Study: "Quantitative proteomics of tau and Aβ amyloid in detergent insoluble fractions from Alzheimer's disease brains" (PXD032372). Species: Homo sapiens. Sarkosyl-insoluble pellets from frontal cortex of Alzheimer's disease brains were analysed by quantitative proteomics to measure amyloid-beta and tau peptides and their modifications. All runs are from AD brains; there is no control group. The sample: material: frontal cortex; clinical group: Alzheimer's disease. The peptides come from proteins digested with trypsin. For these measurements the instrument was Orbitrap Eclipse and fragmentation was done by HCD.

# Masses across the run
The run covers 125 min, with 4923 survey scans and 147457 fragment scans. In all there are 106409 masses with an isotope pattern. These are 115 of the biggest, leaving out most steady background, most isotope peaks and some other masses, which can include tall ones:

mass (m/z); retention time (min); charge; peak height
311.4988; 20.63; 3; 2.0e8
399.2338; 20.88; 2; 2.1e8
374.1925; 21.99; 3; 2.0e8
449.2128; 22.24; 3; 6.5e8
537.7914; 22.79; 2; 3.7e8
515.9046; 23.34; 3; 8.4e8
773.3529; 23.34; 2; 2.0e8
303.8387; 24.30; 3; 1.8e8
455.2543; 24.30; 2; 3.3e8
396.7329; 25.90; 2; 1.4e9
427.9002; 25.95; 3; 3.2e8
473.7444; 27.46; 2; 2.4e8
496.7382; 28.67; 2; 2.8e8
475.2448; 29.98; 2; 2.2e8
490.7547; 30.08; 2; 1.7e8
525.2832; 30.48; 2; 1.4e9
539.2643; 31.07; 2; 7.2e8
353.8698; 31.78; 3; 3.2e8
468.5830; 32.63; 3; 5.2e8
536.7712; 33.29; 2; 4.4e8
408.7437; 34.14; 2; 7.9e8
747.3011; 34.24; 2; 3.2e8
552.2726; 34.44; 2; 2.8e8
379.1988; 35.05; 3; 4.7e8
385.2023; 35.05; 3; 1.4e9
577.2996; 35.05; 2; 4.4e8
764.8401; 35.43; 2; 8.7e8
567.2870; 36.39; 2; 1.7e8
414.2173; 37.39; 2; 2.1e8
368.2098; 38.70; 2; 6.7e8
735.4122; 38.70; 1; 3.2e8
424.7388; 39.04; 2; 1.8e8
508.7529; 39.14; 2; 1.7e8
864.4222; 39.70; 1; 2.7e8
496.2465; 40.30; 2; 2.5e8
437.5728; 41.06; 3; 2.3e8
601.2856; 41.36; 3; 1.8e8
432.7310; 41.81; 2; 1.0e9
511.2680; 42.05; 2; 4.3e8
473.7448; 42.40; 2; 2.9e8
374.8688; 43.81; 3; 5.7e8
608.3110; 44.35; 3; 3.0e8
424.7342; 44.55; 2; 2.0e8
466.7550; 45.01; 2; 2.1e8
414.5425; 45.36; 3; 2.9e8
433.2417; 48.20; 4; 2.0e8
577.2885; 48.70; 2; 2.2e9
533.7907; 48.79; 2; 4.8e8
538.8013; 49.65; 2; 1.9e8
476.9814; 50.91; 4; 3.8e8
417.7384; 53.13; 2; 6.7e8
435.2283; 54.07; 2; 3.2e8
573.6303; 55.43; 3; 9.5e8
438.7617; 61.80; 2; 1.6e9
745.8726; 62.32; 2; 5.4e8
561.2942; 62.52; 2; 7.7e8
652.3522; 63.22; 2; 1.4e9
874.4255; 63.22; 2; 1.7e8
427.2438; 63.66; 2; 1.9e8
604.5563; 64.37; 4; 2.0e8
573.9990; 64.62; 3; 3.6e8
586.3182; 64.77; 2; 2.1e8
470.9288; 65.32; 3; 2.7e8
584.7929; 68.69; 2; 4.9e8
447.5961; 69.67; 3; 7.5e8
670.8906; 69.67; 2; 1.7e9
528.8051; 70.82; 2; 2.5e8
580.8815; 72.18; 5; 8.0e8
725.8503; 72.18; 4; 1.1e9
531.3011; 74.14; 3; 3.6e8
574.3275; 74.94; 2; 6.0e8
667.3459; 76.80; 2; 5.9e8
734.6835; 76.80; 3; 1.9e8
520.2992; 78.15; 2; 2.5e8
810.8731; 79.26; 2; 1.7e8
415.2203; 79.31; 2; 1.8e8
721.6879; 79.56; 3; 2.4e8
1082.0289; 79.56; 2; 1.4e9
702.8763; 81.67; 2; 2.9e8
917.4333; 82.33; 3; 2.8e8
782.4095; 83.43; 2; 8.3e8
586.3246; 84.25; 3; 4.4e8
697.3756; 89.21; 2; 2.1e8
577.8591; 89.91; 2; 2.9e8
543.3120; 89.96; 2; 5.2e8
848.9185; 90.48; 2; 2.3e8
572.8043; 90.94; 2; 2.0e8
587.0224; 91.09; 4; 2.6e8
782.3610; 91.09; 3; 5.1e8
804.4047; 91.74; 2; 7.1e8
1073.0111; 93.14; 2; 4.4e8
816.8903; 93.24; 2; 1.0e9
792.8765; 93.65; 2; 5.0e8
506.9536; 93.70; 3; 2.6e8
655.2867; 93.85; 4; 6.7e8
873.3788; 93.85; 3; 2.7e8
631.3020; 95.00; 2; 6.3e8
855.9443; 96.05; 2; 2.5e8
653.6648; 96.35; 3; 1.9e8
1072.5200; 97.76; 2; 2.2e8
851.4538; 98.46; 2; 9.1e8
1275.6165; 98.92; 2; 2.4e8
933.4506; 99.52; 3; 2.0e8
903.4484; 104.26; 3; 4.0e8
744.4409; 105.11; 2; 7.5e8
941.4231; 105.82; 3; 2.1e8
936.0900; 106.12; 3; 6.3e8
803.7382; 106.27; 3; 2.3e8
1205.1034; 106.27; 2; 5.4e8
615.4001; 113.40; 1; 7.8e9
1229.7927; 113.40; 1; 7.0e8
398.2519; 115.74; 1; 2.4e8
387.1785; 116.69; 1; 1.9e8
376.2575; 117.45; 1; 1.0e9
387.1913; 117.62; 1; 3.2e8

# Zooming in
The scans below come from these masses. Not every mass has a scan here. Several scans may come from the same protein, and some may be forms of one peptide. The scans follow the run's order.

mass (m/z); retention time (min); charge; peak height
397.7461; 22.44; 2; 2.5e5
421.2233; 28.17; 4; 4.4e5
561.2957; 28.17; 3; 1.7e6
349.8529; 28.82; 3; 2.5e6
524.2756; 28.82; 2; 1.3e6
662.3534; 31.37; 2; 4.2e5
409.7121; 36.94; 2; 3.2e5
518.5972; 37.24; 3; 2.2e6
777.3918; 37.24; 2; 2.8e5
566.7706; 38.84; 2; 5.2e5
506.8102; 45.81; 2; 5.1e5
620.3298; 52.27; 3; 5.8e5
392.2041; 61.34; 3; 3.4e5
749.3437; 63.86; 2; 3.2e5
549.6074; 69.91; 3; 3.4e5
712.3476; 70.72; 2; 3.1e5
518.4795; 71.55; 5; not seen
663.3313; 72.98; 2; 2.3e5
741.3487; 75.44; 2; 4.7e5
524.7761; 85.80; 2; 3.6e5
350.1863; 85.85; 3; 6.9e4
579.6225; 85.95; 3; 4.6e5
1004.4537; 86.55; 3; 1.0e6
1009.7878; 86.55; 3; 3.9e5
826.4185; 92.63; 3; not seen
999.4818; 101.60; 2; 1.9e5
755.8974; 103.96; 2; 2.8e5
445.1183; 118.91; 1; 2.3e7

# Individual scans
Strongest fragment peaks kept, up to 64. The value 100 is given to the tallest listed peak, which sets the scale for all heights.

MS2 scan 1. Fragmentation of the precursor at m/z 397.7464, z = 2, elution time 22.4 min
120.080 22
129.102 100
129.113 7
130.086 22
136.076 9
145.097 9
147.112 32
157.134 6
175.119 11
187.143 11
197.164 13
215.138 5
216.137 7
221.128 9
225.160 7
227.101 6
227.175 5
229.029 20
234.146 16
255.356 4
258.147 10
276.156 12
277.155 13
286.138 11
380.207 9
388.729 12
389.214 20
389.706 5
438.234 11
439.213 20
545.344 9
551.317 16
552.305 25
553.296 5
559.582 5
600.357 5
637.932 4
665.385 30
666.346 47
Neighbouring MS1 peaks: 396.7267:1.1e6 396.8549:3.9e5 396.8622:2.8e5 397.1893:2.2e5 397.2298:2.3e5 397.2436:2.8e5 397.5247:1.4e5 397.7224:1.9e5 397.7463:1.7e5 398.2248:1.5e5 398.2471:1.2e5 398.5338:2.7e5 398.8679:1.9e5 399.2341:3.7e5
Ions assigned: none made
Candidates, best first: not identified

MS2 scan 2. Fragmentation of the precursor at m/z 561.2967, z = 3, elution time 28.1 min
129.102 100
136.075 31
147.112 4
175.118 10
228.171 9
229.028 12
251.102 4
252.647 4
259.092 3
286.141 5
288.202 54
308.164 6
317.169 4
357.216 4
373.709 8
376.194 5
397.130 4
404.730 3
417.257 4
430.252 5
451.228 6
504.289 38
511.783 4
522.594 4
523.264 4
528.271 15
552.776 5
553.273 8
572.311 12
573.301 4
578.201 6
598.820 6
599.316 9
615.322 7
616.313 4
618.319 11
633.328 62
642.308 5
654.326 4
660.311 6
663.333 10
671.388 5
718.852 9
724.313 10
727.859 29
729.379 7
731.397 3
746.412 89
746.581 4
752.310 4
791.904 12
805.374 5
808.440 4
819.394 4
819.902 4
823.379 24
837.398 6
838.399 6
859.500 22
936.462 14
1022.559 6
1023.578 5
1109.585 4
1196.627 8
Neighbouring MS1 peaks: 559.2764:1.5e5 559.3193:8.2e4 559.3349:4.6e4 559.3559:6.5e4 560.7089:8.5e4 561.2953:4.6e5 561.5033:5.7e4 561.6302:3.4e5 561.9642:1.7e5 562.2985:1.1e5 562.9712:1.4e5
Ions assigned: 147.112: y_1 +K | 417.257: y_3 +NR | 504.289: y_4 +S | 252.647: y_4 2+ | 633.328: y_5 +E | 317.169: y_5 2+ | 746.412: y_6 +L | 373.709: y_6 2+ | 859.500: y_7 +I | 430.252: y_7 2+ | 1022.559: y_8 +Y | 511.783: y_8 2+ | 1109.585: y_9 +S | 1196.627: y_10 +S | 598.820: y_10 2+ | 663.333: y_11 2+ +E | 727.859: y_12 2+ +E | 791.904: y_13 2+ +K | 528.271: y_13 3+ | 228.171: b_2 +VK | 357.216: b_3 +E | 660.311: b_6 +ESS | 823.379: b_7 +Y | 936.462: b_8 +I | 129.102: y_1-H2O | 615.322: y_5-H2O | 616.313: y_5-NH3 | 308.164: y_5-H2O 2+ | 729.379: y_6-NH3 | 654.326: y_11-H2O 2+ | 718.852: y_12-H2O 2+ | 642.308: b_6-H2O | 805.374: b_7-H2O | 251.102: internal-SY | 259.092: internal-EE | 136.075: immonium Y | 599.316: y_10 2+ isotope
Candidates, best first:
* VKEESSYILESNRK: 99%
From: Protein RUFY3 (RUFY3, Q7L099)

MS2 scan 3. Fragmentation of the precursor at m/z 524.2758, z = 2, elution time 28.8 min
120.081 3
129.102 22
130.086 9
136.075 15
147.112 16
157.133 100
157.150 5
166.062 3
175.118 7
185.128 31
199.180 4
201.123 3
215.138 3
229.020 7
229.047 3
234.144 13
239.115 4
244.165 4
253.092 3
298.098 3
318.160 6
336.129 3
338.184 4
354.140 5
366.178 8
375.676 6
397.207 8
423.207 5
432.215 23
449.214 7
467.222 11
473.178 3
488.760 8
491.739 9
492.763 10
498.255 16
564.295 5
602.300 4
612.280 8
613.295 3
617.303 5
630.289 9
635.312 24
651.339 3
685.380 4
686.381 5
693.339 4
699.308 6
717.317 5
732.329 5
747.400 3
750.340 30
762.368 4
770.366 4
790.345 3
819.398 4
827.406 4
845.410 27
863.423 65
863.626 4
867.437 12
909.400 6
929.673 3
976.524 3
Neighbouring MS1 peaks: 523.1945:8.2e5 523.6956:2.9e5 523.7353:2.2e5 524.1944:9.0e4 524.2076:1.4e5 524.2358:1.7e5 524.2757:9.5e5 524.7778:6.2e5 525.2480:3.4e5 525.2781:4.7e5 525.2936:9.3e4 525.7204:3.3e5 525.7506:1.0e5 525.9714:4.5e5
Ions assigned: 147.112: y_1 +K | 234.144: y_2 +S | 397.207: y_3 +Y | 498.255: y_4 +T | 635.312: y_5 +H | 318.160: y_5 2+ | 750.340: y_6 +D | 375.676: y_6 2+ | 863.423: y_7 +L | 432.215: y_7 2+ | 488.760: y_8 2+ +I | 185.128: b_2 +AI | 651.339: b_6 | 129.102: y_1-H2O | 130.086: y_1-NH3 | 617.303: y_5-H2O | 732.329: y_6-H2O | 845.410: y_7-H2O | 423.207: y_7-H2O 2+ | 157.133: a_2 | 239.115: internal-HT | 253.092: internal-DH | 336.129: internal-DHT-H2O | 354.140: internal-DHT | 366.178: internal-LDH | 467.222: internal-LDHT | 136.075: immonium Y
Candidates, best first:
* AILDHTYSK: 99%
From: Actin-like protein 6B (ACTL6B, O94805)

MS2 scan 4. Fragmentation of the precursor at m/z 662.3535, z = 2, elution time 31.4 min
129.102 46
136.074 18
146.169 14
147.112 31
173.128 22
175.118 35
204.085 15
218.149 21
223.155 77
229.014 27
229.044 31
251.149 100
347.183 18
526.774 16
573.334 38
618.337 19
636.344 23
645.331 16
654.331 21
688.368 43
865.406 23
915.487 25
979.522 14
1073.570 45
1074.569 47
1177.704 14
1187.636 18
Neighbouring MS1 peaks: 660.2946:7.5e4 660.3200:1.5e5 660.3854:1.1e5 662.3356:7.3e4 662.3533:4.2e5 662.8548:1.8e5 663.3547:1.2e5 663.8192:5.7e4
Ions assigned: 147.112: y_1 +K | 218.149: y_2 +A | 573.334: y_5 +NLQ | 251.149: b_2 +HL | 636.344: b_6 | 865.406: b_8 +N(+0.98)N | 129.102: y_1-H2O | 347.183: b_3-H2O | 618.337: b_6-H2O | 223.155: a_2
Candidates, best first:
* HLNATVN(+0.98)NLQAK: 85%
* HLNATVNN(+0.98)LQAK: 15%
From: Protein RUFY3 (RUFY3, Q7L099)

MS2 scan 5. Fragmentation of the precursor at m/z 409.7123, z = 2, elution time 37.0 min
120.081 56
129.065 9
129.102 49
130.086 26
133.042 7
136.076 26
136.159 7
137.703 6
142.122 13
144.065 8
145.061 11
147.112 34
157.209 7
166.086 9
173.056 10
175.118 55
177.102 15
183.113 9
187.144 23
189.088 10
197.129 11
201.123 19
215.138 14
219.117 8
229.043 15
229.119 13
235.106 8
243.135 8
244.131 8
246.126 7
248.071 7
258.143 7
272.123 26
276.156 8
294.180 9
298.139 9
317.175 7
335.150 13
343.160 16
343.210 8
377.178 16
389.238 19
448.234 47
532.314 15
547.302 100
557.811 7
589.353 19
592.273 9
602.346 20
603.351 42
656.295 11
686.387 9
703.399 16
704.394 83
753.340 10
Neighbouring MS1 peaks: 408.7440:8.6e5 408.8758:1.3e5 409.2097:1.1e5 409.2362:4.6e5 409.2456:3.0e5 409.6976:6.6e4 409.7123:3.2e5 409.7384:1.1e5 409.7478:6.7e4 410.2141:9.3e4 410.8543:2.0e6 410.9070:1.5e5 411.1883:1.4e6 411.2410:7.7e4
Ions assigned: 175.118: y_1 +R | 335.150: y_2 +C(+57.02) | 448.234: y_3 +L | 547.302: y_4 +V | 703.399: y_6 +GV | 173.056: b_2 +DG | 272.123: b_3 +V | 145.061: a_2 | 244.131: a_3 | 133.042: immonium C(cam)
Candidates, best first:
* DGVVLC(+57.02)R: 99%
From: Rho guanine nucleotide exchange factor 7 (ARHGEF7, Q14155)

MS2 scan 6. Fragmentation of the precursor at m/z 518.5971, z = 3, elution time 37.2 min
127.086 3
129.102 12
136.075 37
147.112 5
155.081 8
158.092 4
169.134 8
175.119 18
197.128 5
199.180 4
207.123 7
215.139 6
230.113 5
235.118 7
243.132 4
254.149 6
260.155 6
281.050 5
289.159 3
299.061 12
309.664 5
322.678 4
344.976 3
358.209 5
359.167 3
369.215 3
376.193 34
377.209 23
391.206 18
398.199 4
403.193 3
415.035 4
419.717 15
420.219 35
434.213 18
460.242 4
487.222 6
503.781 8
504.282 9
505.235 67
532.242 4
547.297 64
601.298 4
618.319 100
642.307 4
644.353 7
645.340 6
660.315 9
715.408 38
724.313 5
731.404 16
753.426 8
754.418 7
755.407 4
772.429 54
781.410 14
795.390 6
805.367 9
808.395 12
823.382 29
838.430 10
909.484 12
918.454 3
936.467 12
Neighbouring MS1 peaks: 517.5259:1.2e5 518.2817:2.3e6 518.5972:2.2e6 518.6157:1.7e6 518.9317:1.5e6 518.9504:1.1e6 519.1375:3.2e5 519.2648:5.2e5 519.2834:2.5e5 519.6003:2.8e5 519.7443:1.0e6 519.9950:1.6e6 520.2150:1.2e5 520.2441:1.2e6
Relative to scan 2, the neutral mass is about 128.10 Da lighter. Recurring here: that scan's b_6, b_7 and b_8. Moved by the same mass, divided by the ion's charge: scan 2's y_3 to 289.159 (y_2 here), y_4 to 376.193 (y_3 here), y_5 to 505.235 (y_4 here), y_6 to 618.319 (y_5 here), y_6 2+ to 309.664 (y_5 2+ here).
Ions assigned: 175.119: y_1 +R | 289.159: y_2 +N | 376.193: y_3 +S | 505.235: y_4 +E | 618.319: y_5 +L | 309.664: y_5 2+ | 731.404: y_6 +I | 660.315: b_6 | 823.382: b_7 +Y | 936.467: b_8 +I | 158.092: y_1-NH3 | 359.167: y_3-NH3 | 487.222: y_4-H2O | 601.298: y_5-NH3 | 235.118: b_4-NH3 2+ | 642.307: b_6-H2O | 805.367: b_7-H2O | 403.193: b_7-H2O 2+ | 918.454: b_8-H2O | 795.390: a_7 | 215.139: internal-LE-CO | 243.132: internal-LE | 136.075: immonium Y
Candidates, best first:
* VKEESSYILESNR: 98%
From: Protein RUFY3 (RUFY3, Q7L099)

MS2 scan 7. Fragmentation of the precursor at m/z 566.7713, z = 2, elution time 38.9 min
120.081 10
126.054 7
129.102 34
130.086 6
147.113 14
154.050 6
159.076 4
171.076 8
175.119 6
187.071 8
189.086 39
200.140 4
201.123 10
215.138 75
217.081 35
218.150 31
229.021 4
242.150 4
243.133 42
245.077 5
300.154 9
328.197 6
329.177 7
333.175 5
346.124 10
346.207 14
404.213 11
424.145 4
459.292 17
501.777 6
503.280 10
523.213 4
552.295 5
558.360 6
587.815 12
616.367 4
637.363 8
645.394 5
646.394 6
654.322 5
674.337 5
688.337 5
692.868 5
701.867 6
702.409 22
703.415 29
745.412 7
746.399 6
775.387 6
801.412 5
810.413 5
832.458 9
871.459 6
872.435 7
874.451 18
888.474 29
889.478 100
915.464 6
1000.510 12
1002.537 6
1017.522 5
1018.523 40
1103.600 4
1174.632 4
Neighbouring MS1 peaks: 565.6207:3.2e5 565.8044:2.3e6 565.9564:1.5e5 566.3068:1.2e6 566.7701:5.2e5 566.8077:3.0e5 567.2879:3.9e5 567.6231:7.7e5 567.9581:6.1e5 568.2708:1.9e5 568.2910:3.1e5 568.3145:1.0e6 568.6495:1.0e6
Ions assigned: 175.119: y_1 +R | 674.337: y_5 | 775.387: y_6 +T | 888.474: y_7 +L | 1017.522: y_8 +E | 245.077: b_2 +DE | 217.081: a_2 | 120.081: immonium F
Candidates, best first:
* DELTQSFHR: 90%
From: GRB2-associated and regulator of MAPK protein 1 (GAREM1, Q9H706)
Likely interfering peptide: IEGEGSVLQAK (2+), giving 147.113: y_1 | 218.150: y_2 | 243.133: b_2 | 300.154: b_3 | 346.207: y_3 | 459.292: y_4 | 558.360: y_5 | 645.394: y_6

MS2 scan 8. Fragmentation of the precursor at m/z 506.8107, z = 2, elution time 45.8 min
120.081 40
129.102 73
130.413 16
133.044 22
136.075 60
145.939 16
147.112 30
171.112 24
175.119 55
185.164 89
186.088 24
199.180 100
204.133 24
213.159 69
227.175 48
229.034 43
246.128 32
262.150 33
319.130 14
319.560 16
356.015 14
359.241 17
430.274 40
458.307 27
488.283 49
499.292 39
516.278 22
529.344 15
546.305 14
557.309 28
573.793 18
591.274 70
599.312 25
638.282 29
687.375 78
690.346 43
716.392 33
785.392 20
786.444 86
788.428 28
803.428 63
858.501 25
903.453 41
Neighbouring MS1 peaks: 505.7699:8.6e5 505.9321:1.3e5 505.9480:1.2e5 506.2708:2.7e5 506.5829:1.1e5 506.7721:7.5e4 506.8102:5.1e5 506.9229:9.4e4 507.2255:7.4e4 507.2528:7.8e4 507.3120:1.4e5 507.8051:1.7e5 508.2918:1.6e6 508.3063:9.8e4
Ions assigned: 147.112: y_1 +K | 204.133: y_2 +G | 488.283: y_6 | 687.375: y_8 +AQ | 786.444: y_9 +V | 227.175: b_2 +IL | 129.102: y_1-H2O | 599.312: y_7-NH3 | 199.180: a_2
Candidates, best first:
* ILVAQGGLGGK: 90%
From: GTP-binding protein 10 (GTPBP10, A4D1E9)
Likely interfering peptide: VC(+57.02)IDKDSGDVAALR (3+), giving 175.119: y_1 | 359.241: y_3 | 430.274: y_4 | 529.344: y_5 | 788.428: y_8 | 903.453: y_9

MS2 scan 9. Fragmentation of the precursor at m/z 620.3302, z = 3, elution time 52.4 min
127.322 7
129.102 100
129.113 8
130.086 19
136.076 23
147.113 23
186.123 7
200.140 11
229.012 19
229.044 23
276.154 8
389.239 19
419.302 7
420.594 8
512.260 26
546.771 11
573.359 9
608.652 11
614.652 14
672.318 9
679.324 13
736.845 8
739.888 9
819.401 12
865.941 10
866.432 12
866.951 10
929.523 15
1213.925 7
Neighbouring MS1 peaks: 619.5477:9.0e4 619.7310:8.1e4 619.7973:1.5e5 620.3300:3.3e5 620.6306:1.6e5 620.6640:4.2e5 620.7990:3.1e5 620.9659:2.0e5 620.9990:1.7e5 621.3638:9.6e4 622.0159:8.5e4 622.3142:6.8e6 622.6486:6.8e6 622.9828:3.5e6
Ions assigned: 147.113: y_1 +K | 276.154: y_2 +E | 389.239: y_3 +L | 573.359: y_5 +AI | 929.523: y_8 +ENL | 865.941: y_16 2+ | 679.324: b_13 2+ | 129.102: y_1-H2O | 130.086: y_1-NH3 | 614.652: parent-NH3 3+
Candidates, best first:
* KSEDDGIGKENLAILEK: 90%
From: Ubiquitin-conjugating enzyme E2 Q1 (UBE2Q1, Q7Z7E8)

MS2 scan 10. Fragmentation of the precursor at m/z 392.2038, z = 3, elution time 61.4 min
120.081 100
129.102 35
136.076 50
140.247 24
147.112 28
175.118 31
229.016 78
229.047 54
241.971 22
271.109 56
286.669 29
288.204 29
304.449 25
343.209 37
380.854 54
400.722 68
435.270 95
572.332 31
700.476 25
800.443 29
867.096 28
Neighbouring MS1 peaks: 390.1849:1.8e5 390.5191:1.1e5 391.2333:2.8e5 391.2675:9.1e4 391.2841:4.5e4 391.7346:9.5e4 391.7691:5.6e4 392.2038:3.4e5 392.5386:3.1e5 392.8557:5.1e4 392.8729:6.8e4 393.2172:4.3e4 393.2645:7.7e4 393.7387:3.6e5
Ions assigned: 175.118: y_1 +R | 288.204: y_2 +I | 435.270: y_3 +F | 572.332: y_4 +H | 286.669: y_4 2+ | 343.209: y_5 2+ +L | 800.443: y_6 +D | 400.722: y_6 2+ | 120.081: immonium F | 136.076: immonium Y
Candidates, best first:
* NPYDLHFIR: 99%
From: GRB2-associated and regulator of MAPK protein 1 (GAREM1, Q9H706)

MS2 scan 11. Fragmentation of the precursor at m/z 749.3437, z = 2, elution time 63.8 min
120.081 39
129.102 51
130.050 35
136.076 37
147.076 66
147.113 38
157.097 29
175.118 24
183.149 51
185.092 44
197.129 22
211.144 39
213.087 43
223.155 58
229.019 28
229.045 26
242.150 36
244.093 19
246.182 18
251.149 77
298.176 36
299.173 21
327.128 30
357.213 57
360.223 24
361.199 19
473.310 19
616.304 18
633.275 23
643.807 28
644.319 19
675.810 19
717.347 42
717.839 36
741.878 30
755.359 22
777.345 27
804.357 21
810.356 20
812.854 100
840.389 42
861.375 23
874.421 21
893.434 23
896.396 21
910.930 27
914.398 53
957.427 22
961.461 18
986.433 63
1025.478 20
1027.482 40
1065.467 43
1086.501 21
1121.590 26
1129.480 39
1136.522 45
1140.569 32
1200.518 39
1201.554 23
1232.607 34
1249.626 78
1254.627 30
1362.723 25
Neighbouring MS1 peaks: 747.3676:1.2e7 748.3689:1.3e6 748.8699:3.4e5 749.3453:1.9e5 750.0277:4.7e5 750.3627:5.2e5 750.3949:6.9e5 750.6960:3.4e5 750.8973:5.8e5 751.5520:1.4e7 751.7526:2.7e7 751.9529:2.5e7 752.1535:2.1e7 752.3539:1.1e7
Ions assigned: 175.118: y_1 +R | 810.356: y_6 | 957.427: y_7 +F | 1129.480: y_9 +GD | 1200.518: y_10 +A | 185.092: b_2 +SP | 298.176: b_3 +L | 633.275: y_5-CH4SO | 893.434: y_7-CH4SO | 1136.522: y_10-CH4SO | 157.097: a_2 | 717.347: parent-CH4SO 2+ | 120.081: immonium F
Candidates, best first:
* SPLAGDFISM(+15.99)QC(+57.02)R: 90%
From: Actin-like protein 6B (ACTL6B, O94805)

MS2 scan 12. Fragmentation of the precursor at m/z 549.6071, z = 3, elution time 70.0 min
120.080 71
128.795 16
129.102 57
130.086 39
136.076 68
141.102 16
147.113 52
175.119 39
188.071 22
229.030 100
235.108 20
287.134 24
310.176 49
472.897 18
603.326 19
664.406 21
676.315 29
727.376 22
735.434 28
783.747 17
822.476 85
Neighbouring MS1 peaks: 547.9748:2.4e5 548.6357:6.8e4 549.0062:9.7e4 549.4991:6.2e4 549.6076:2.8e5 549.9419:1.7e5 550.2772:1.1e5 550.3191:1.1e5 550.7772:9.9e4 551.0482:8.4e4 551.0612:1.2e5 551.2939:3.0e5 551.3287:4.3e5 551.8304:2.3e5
Ions assigned: 147.113: y_1 +K | 310.176: y_2 +Y | 664.406: y_5 +QLL | 735.434: y_6 +A | 822.476: y_7 +S | 129.102: y_1-H2O | 130.086: y_1-NH3 | 235.108: internal-FS | 287.134: internal-SAQ | 120.080: immonium F | 136.076: immonium Y
Candidates, best first:
* KEDFSSMSAQLLYK: 90%
From: Rabankyrin-5 (ANKFY1, Q9P2R3)

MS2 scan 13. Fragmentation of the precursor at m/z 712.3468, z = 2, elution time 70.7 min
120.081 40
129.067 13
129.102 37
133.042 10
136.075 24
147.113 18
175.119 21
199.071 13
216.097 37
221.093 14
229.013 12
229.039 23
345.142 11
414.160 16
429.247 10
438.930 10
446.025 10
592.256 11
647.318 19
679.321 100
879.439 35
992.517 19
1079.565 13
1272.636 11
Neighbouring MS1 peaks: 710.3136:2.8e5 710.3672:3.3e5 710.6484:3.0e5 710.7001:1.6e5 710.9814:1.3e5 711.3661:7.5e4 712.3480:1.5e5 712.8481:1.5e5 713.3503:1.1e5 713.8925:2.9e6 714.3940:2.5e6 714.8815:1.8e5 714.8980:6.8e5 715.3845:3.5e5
Ions assigned: 147.113: y_1 +K | 679.321: y_5 | 879.439: y_7 +SL | 992.517: y_8 +I | 1079.565: y_9 +S | 216.097: b_2 +TN | 345.142: b_3 +E | 129.102: y_1-H2O | 199.071: b_2-NH3 | 414.160: b_4-H2O | 120.081: immonium F | 133.042: immonium C(cam)
Candidates, best first:
* TNESISLPFQC(+57.02)K: 99%
From: GRB2-associated and regulator of MAPK protein 1 (GAREM1, Q9H706)

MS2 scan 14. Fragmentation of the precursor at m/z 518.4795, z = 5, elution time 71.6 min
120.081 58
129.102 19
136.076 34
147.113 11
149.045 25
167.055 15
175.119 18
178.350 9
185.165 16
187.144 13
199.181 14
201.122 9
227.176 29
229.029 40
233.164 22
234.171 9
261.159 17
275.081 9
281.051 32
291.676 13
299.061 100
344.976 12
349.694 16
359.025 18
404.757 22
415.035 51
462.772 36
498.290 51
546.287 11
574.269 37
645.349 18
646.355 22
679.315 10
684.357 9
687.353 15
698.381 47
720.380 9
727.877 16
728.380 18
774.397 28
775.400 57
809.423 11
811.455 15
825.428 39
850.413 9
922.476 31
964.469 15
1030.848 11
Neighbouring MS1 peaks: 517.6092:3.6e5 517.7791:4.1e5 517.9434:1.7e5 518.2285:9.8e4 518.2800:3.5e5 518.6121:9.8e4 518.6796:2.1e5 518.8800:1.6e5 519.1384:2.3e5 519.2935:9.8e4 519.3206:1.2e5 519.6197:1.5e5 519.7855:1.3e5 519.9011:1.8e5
Ions assigned: none made
Candidates, best first: none found

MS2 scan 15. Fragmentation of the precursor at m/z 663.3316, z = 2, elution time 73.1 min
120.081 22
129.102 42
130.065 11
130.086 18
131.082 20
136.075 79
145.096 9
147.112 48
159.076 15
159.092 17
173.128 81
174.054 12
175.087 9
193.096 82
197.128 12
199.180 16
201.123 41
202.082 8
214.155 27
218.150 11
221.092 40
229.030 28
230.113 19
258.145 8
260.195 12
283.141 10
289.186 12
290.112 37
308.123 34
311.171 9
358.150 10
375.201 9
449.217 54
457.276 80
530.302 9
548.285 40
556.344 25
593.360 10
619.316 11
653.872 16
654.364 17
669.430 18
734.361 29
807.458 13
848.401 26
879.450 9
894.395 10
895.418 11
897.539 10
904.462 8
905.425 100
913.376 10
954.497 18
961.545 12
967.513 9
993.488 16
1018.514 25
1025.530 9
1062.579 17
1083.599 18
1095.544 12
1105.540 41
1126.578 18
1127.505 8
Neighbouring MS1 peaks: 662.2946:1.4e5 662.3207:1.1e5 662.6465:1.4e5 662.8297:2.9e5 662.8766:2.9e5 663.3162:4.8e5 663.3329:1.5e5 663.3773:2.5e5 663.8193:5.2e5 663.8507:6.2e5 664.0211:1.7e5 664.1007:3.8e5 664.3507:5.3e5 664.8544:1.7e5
Ions assigned: none made
Candidates, best first: unidentified
Some peaks fit a peptide that may have been co-isolated: GYSLGNWVC(+57.02)AAK (2+), giving 147.112: y_1 | 218.150: y_2 | 221.092: b_2 | 289.186: y_3 | 308.123: b_3 | 449.217: y_4 | 548.285: y_5 | 734.361: y_6 | 905.425: y_8 | 1018.514: y_9 | 1105.540: y_10

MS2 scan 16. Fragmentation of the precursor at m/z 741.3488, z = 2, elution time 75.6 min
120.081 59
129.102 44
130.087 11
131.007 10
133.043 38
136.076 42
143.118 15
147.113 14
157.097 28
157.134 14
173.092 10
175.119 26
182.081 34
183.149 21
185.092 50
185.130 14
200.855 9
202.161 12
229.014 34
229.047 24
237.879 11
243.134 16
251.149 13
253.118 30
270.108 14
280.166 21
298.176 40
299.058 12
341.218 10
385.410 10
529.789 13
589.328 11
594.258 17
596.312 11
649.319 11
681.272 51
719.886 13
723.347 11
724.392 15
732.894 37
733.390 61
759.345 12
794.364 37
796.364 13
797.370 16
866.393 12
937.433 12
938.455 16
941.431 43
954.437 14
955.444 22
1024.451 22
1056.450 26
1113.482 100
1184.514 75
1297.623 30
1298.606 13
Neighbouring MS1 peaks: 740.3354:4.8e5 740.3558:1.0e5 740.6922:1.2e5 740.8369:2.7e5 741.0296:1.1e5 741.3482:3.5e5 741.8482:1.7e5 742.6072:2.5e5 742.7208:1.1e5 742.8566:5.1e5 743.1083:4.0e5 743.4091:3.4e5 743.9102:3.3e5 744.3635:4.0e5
Against scan 11, the neutral mass is about 15.99 Da lighter. Recurring here: that scan's b_2, b_3 and y_1. Moved by the same mass: scan 11's y_6 to 794.364, y_7 to 941.431, y_9 to 1113.482, y_10 to 1184.514.
Ions assigned: 175.119: y_1 +R | 681.272: y_5 | 794.364: y_6 +I | 941.431: y_7 +F | 1056.450: y_8 +D | 1113.482: y_9 +G | 1184.514: y_10 +A | 185.092: b_2 +SP | 298.176: b_3 +L | 280.166: b_3-H2O | 157.097: a_2 | 157.134: internal-LA-CO | 185.130: internal-LA | 120.081: immonium F | 133.043: immonium C(cam)
Candidates, best first:
* SPLAGDFISMQC(+57.02)R: 99%
From: Actin-like protein 6B (ACTL6B, O94805)

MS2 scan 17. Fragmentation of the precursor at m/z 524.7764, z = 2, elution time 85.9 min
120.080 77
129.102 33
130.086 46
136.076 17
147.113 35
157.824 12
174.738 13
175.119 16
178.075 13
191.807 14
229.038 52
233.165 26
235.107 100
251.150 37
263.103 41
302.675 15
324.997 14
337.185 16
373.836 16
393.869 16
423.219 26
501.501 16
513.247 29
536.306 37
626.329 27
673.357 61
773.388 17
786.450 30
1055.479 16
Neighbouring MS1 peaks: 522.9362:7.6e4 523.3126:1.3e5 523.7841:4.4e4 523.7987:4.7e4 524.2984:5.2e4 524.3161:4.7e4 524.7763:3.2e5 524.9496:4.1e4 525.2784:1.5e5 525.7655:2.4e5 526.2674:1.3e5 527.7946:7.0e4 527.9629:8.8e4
Ions assigned: 147.113: y_1 +K | 423.219: y_3 +FE | 536.306: y_4 +L | 673.357: y_5 +H | 337.185: y_5 2+ | 786.450: y_6 +L | 263.103: b_2 +DF | 513.247: b_4 +LH | 626.329: b_5 +L | 773.388: b_6 +F | 129.102: y_1-H2O | 130.086: y_1-NH3 | 235.107: a_2 | 251.150: internal-LH | 120.080: immonium F
Candidates, best first:
* DFLHLFEK: 99%
From: GTP-binding protein 10 (GTPBP10, A4D1E9)

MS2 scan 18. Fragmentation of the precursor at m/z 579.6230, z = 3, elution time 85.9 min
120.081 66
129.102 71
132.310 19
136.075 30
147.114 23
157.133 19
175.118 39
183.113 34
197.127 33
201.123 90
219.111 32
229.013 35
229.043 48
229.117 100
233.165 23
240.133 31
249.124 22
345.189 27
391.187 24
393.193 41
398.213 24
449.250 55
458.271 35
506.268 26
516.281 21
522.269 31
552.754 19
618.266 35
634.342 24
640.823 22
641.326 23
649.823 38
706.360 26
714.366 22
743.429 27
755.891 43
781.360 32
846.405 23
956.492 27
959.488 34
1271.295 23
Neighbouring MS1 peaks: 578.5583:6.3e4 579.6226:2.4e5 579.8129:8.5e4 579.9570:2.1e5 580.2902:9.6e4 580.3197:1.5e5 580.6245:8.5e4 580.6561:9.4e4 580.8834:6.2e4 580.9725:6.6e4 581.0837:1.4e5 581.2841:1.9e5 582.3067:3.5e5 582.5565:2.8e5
Ions assigned: 175.118: y_1 +R | 393.193: y_3 +SM | 506.268: y_4 +I | 634.342: y_5 +Q | 781.360: y_6 +M(+15.99) | 391.187: y_6 2+ | 640.823: y_10 2+ | 229.117: b_2 +LD | 714.366: b_6 | 956.492: b_8 +LE | 201.123: a_2 | 641.326: y_10 2+ isotope
Candidates, best first:
* LDVEKELEM(+15.99)QISMR: 99%
From: Protein RUFY3 (RUFY3, Q7L099)

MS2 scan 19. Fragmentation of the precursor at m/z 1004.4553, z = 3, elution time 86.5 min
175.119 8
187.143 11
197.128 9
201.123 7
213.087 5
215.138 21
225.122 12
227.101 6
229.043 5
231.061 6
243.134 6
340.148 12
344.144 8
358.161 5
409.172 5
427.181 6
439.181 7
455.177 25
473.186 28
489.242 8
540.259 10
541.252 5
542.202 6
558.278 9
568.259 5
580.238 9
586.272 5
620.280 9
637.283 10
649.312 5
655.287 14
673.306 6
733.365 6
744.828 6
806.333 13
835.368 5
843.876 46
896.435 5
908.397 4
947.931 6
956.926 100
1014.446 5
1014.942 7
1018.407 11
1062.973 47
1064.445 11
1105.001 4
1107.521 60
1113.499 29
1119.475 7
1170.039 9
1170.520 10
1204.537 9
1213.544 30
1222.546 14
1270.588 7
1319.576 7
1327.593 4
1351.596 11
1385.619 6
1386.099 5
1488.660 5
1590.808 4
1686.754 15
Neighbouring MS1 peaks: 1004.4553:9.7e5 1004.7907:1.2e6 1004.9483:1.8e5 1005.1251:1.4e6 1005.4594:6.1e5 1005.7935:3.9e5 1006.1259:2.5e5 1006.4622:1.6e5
Ions assigned: 175.119: y_1 +R | 489.242: y_4 +ANE | 620.280: y_5 +M | 733.365: y_6 +L | 896.435: y_7 +Y | 1107.521: y_9 +PN | 1222.546: y_10 +D | 1351.596: y_11 +E | 1488.660: y_12 +H | 744.828: y_12 2+ | 1686.754: y_14 +PT | 843.876: y_14 2+ | 908.397: y_15 2+ +E | 956.926: y_16 2+ +P | 1014.446: y_17 2+ +D | 1062.973: y_18 2+ +P | 1113.499: y_19 2+ +T | 1170.039: y_20 2+ +L | 1213.544: y_21 2+ +S | 1327.593: y_23 2+ +DI | 243.134: b_2 +EL | 358.161: b_3 +D | 473.186: b_4 +D | 586.272: b_5 +I | 673.306: b_6 +S | 1204.537: y_10-H2O | 835.368: y_14-NH3 2+ | 947.931: y_16-H2O 2+ | 1105.001: y_19-NH3 2+ | 225.122: b_2-H2O | 340.148: b_3-H2O | 455.177: b_4-H2O | 568.259: b_5-H2O | 655.287: b_6-H2O | 215.138: a_2 | 558.278: a_5 | 201.123: internal-IS | 213.087: internal-PD | 227.101: internal-PE | 231.061: internal-DD | 344.144: internal-LDD | 439.181: internal-PDPE | 580.238: internal-PTHED | 637.283: internal-PDPEPT | 1014.942: y_17 2+ isotope
Candidates, best first:
* ELDDISLTPDPEPTHEDPNYLMANER: 99%
From: Protein RUFY3 (RUFY3, Q7L099)

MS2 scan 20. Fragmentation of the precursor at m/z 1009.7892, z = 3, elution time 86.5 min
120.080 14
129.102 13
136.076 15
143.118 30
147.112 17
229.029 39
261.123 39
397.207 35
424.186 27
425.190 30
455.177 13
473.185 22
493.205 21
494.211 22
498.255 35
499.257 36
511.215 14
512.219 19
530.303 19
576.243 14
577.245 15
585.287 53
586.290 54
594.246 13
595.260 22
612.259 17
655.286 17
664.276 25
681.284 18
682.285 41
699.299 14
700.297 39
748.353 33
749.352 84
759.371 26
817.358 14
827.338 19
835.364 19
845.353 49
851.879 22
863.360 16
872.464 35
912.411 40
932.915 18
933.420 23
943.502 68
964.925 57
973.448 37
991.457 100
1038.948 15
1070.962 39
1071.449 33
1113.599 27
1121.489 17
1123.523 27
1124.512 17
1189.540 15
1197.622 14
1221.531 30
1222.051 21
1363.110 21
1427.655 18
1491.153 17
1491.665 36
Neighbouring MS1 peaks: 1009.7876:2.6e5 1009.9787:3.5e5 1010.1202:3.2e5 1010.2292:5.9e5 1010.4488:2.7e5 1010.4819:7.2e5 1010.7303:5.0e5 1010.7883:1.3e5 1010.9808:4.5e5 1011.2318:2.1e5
Relative to scan 19, this peptide measures about 16.00 Da heavier. Recurring here: that scan's b_4. Shifted by that mass, divided by the ion's charge: scan 19's y_6 to 749.352, y_9 to 1123.523, y_14 2+ to 851.879, y_16 2+ to 964.925, y_18 2+ to 1070.962.
Ions assigned: 749.352: y_6 | 912.411: y_7 +Y | 1123.523: y_9 +PN | 851.879: y_14 2+ | 964.925: y_16 2+ +PE | 1070.962: y_18 2+ +PD | 1121.489: y_19 2+ +T | 1221.531: y_21 2+ +SL | 473.185: b_4 | 1189.540: y_21-CH4SO 2+ | 455.177: b_4-H2O | 655.286: b_6-H2O | 424.186: internal-YLM(+15.99) | 136.076: immonium Y
Candidates, best first:
* ELDDISLTPDPEPTHEDPNYLM(+15.99)ANER: 90%
From: Protein RUFY3 (RUFY3, Q7L099)

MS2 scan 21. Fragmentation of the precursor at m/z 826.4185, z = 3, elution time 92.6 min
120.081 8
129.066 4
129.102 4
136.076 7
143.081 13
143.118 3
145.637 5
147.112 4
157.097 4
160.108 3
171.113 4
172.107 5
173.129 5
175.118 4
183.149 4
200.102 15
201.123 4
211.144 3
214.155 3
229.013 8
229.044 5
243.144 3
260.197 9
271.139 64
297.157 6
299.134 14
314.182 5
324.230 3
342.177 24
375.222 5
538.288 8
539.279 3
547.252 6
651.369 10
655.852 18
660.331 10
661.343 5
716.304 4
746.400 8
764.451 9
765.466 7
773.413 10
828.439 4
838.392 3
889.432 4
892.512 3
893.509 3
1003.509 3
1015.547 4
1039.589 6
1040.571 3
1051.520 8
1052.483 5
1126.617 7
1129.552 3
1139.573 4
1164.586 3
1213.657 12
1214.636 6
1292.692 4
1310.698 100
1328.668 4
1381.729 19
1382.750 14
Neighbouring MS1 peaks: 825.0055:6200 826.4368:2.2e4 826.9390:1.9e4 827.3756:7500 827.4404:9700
Ions assigned: 147.112: y_1 +K | 889.432: y_8 | 1139.573: y_21 2+ | 200.102: b_2 +QA | 773.413: b_7 | 1015.547: b_9 +LE | 129.102: y_1-H2O | 172.107: a_2
Candidates, best first:
* QALM(+15.99)LTVLETDKAASEGEQGLEK: 30%
* AQFAEATQRLSERNC(+57.02)IEIVNK: 15%
* something unlisted: 55%
From: Glutamate-rich protein 3 (ERICH3, Q5RHP9), if the peptide is right
Likely interfering peptide: AAQAPSSFQLLYDLK (2+), giving 143.081: b_2 | 260.197: y_2 | 271.139: b_3 | 342.177: b_4 | 375.222: y_3 | 538.288: y_4 | 651.369: y_5 | 764.451: y_6 | 892.512: y_7 | 1310.698: y_11 | 1381.729: y_12

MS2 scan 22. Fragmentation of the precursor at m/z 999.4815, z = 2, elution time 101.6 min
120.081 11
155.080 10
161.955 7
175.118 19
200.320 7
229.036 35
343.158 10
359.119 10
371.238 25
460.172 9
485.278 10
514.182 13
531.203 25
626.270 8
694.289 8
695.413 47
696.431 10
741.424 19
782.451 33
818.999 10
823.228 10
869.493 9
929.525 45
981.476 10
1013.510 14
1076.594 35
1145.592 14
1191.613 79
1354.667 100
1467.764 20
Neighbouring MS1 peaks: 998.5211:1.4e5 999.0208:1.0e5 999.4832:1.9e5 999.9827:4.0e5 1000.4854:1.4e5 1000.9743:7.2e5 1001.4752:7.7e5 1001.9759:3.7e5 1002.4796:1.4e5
Ions assigned: 175.118: y_1 +R | 371.238: y_3 +PV | 485.278: y_4 +N | 695.413: y_6 +PL | 782.451: y_7 +S | 929.525: y_8 +F | 1076.594: y_9 +F | 1191.613: y_10 +N(+0.98) | 1354.667: y_11 +Y | 1467.764: y_12 +I | 531.203: b_5 | 155.080: b_2-H2O | 514.182: b_5-NH3 | 626.270: b_6-H2O | 343.158: internal-NDI | 359.119: internal-END | 120.081: immonium F
Candidates, best first:
* ATENDIYN(+0.98)FFSPLNPVR: 99%
From: Heterogeneous nuclear ribonucleoprotein H (HNRNPH1, P31943) (or a close relative)

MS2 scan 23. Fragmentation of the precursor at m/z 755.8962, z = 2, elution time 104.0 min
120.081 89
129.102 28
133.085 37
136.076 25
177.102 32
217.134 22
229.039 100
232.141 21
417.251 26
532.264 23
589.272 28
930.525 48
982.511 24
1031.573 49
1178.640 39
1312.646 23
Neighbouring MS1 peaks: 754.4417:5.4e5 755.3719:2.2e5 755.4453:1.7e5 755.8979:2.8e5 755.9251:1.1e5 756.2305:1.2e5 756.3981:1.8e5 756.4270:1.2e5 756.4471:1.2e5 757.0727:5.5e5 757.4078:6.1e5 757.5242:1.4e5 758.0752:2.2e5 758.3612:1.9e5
Ions assigned: 930.525: y_8 | 1031.573: y_9 +T | 1178.640: y_10 +F | 177.102: a_2 | 120.081: immonium F
Candidates, best first:
* GFQFTATLLDLER: 90%
From: E3 ubiquitin-protein ligase MYCBP2 (MYCBP2, O75592)

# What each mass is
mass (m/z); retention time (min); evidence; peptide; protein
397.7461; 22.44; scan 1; unassigned; -
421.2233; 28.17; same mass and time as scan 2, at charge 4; VKEESSYILESNRK; RUFY3
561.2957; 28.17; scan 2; VKEESSYILESNRK; RUFY3
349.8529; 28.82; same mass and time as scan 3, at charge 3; AILDHTYSK; ACTL6B
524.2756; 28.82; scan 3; AILDHTYSK; ACTL6B
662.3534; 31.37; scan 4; HLNATVN(+0.98)NLQAK (site uncertain); RUFY3
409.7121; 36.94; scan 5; DGVVLC(+57.02)R; ARHGEF7
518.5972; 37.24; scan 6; VKEESSYILESNR; RUFY3
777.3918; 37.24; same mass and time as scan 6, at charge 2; VKEESSYILESNR; RUFY3
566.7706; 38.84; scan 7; DELTQSFHR; GAREM1
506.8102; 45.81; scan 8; ILVAQGGLGGK; GTPBP10
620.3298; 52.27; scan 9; KSEDDGIGKENLAILEK; UBE2Q1
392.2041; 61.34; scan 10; NPYDLHFIR; GAREM1
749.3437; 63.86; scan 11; SPLAGDFISM(+15.99)QC(+57.02)R; ACTL6B
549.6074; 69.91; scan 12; KEDFSSMSAQLLYK; ANKFY1
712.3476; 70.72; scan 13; TNESISLPFQC(+57.02)K; GAREM1
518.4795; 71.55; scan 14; unassigned; -
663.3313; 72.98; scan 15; unassigned; -
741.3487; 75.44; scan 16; SPLAGDFISMQC(+57.02)R; ACTL6B
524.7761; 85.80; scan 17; DFLHLFEK; GTPBP10
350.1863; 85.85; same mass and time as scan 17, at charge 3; DFLHLFEK; GTPBP10
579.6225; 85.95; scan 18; LDVEKELEM(+15.99)QISMR; RUFY3
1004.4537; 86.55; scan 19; ELDDISLTPDPEPTHEDPNYLMANER; RUFY3
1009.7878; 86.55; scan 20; ELDDISLTPDPEPTHEDPNYLM(+15.99)ANER; RUFY3
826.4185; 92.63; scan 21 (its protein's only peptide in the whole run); QALM(+15.99)LTVLETDKAASEGEQGLEK (only a guess); ERICH3, if the peptide is right (rests on one peptide)
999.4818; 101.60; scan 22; ATENDIYN(+0.98)FFSPLNPVR; HNRNPH1 (or a close relative)
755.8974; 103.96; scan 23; GFQFTATLLDLER; MYCBP2
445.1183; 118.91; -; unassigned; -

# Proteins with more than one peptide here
- Scans 2, 4, 6, 18, 19 and 20: 5 peptides of Protein RUFY3 (RUFY3, Q7L099). These scans cover residues 44-69, 273-284, 316-329 and 357-370 of its 469 residues.
- Scans 3, 11 and 16: 2 peptides of Actin-like protein 6B (ACTL6B, O94805). These scans cover residues 98-106 and 192-204 of its 426 residues.
- Scans 7, 10 and 13: 3 peptides of GRB2-associated and regulator of MAPK protein 1 (GAREM1, Q9H706). These scans cover residues 205-216, 258-266 and 377-385 of its 876 residues.
- Scans 8 and 17: 2 peptides of GTP-binding protein 10 (GTPBP10, A4D1E9). These scans cover residues 116-126 and 301-308 of its 387 residues.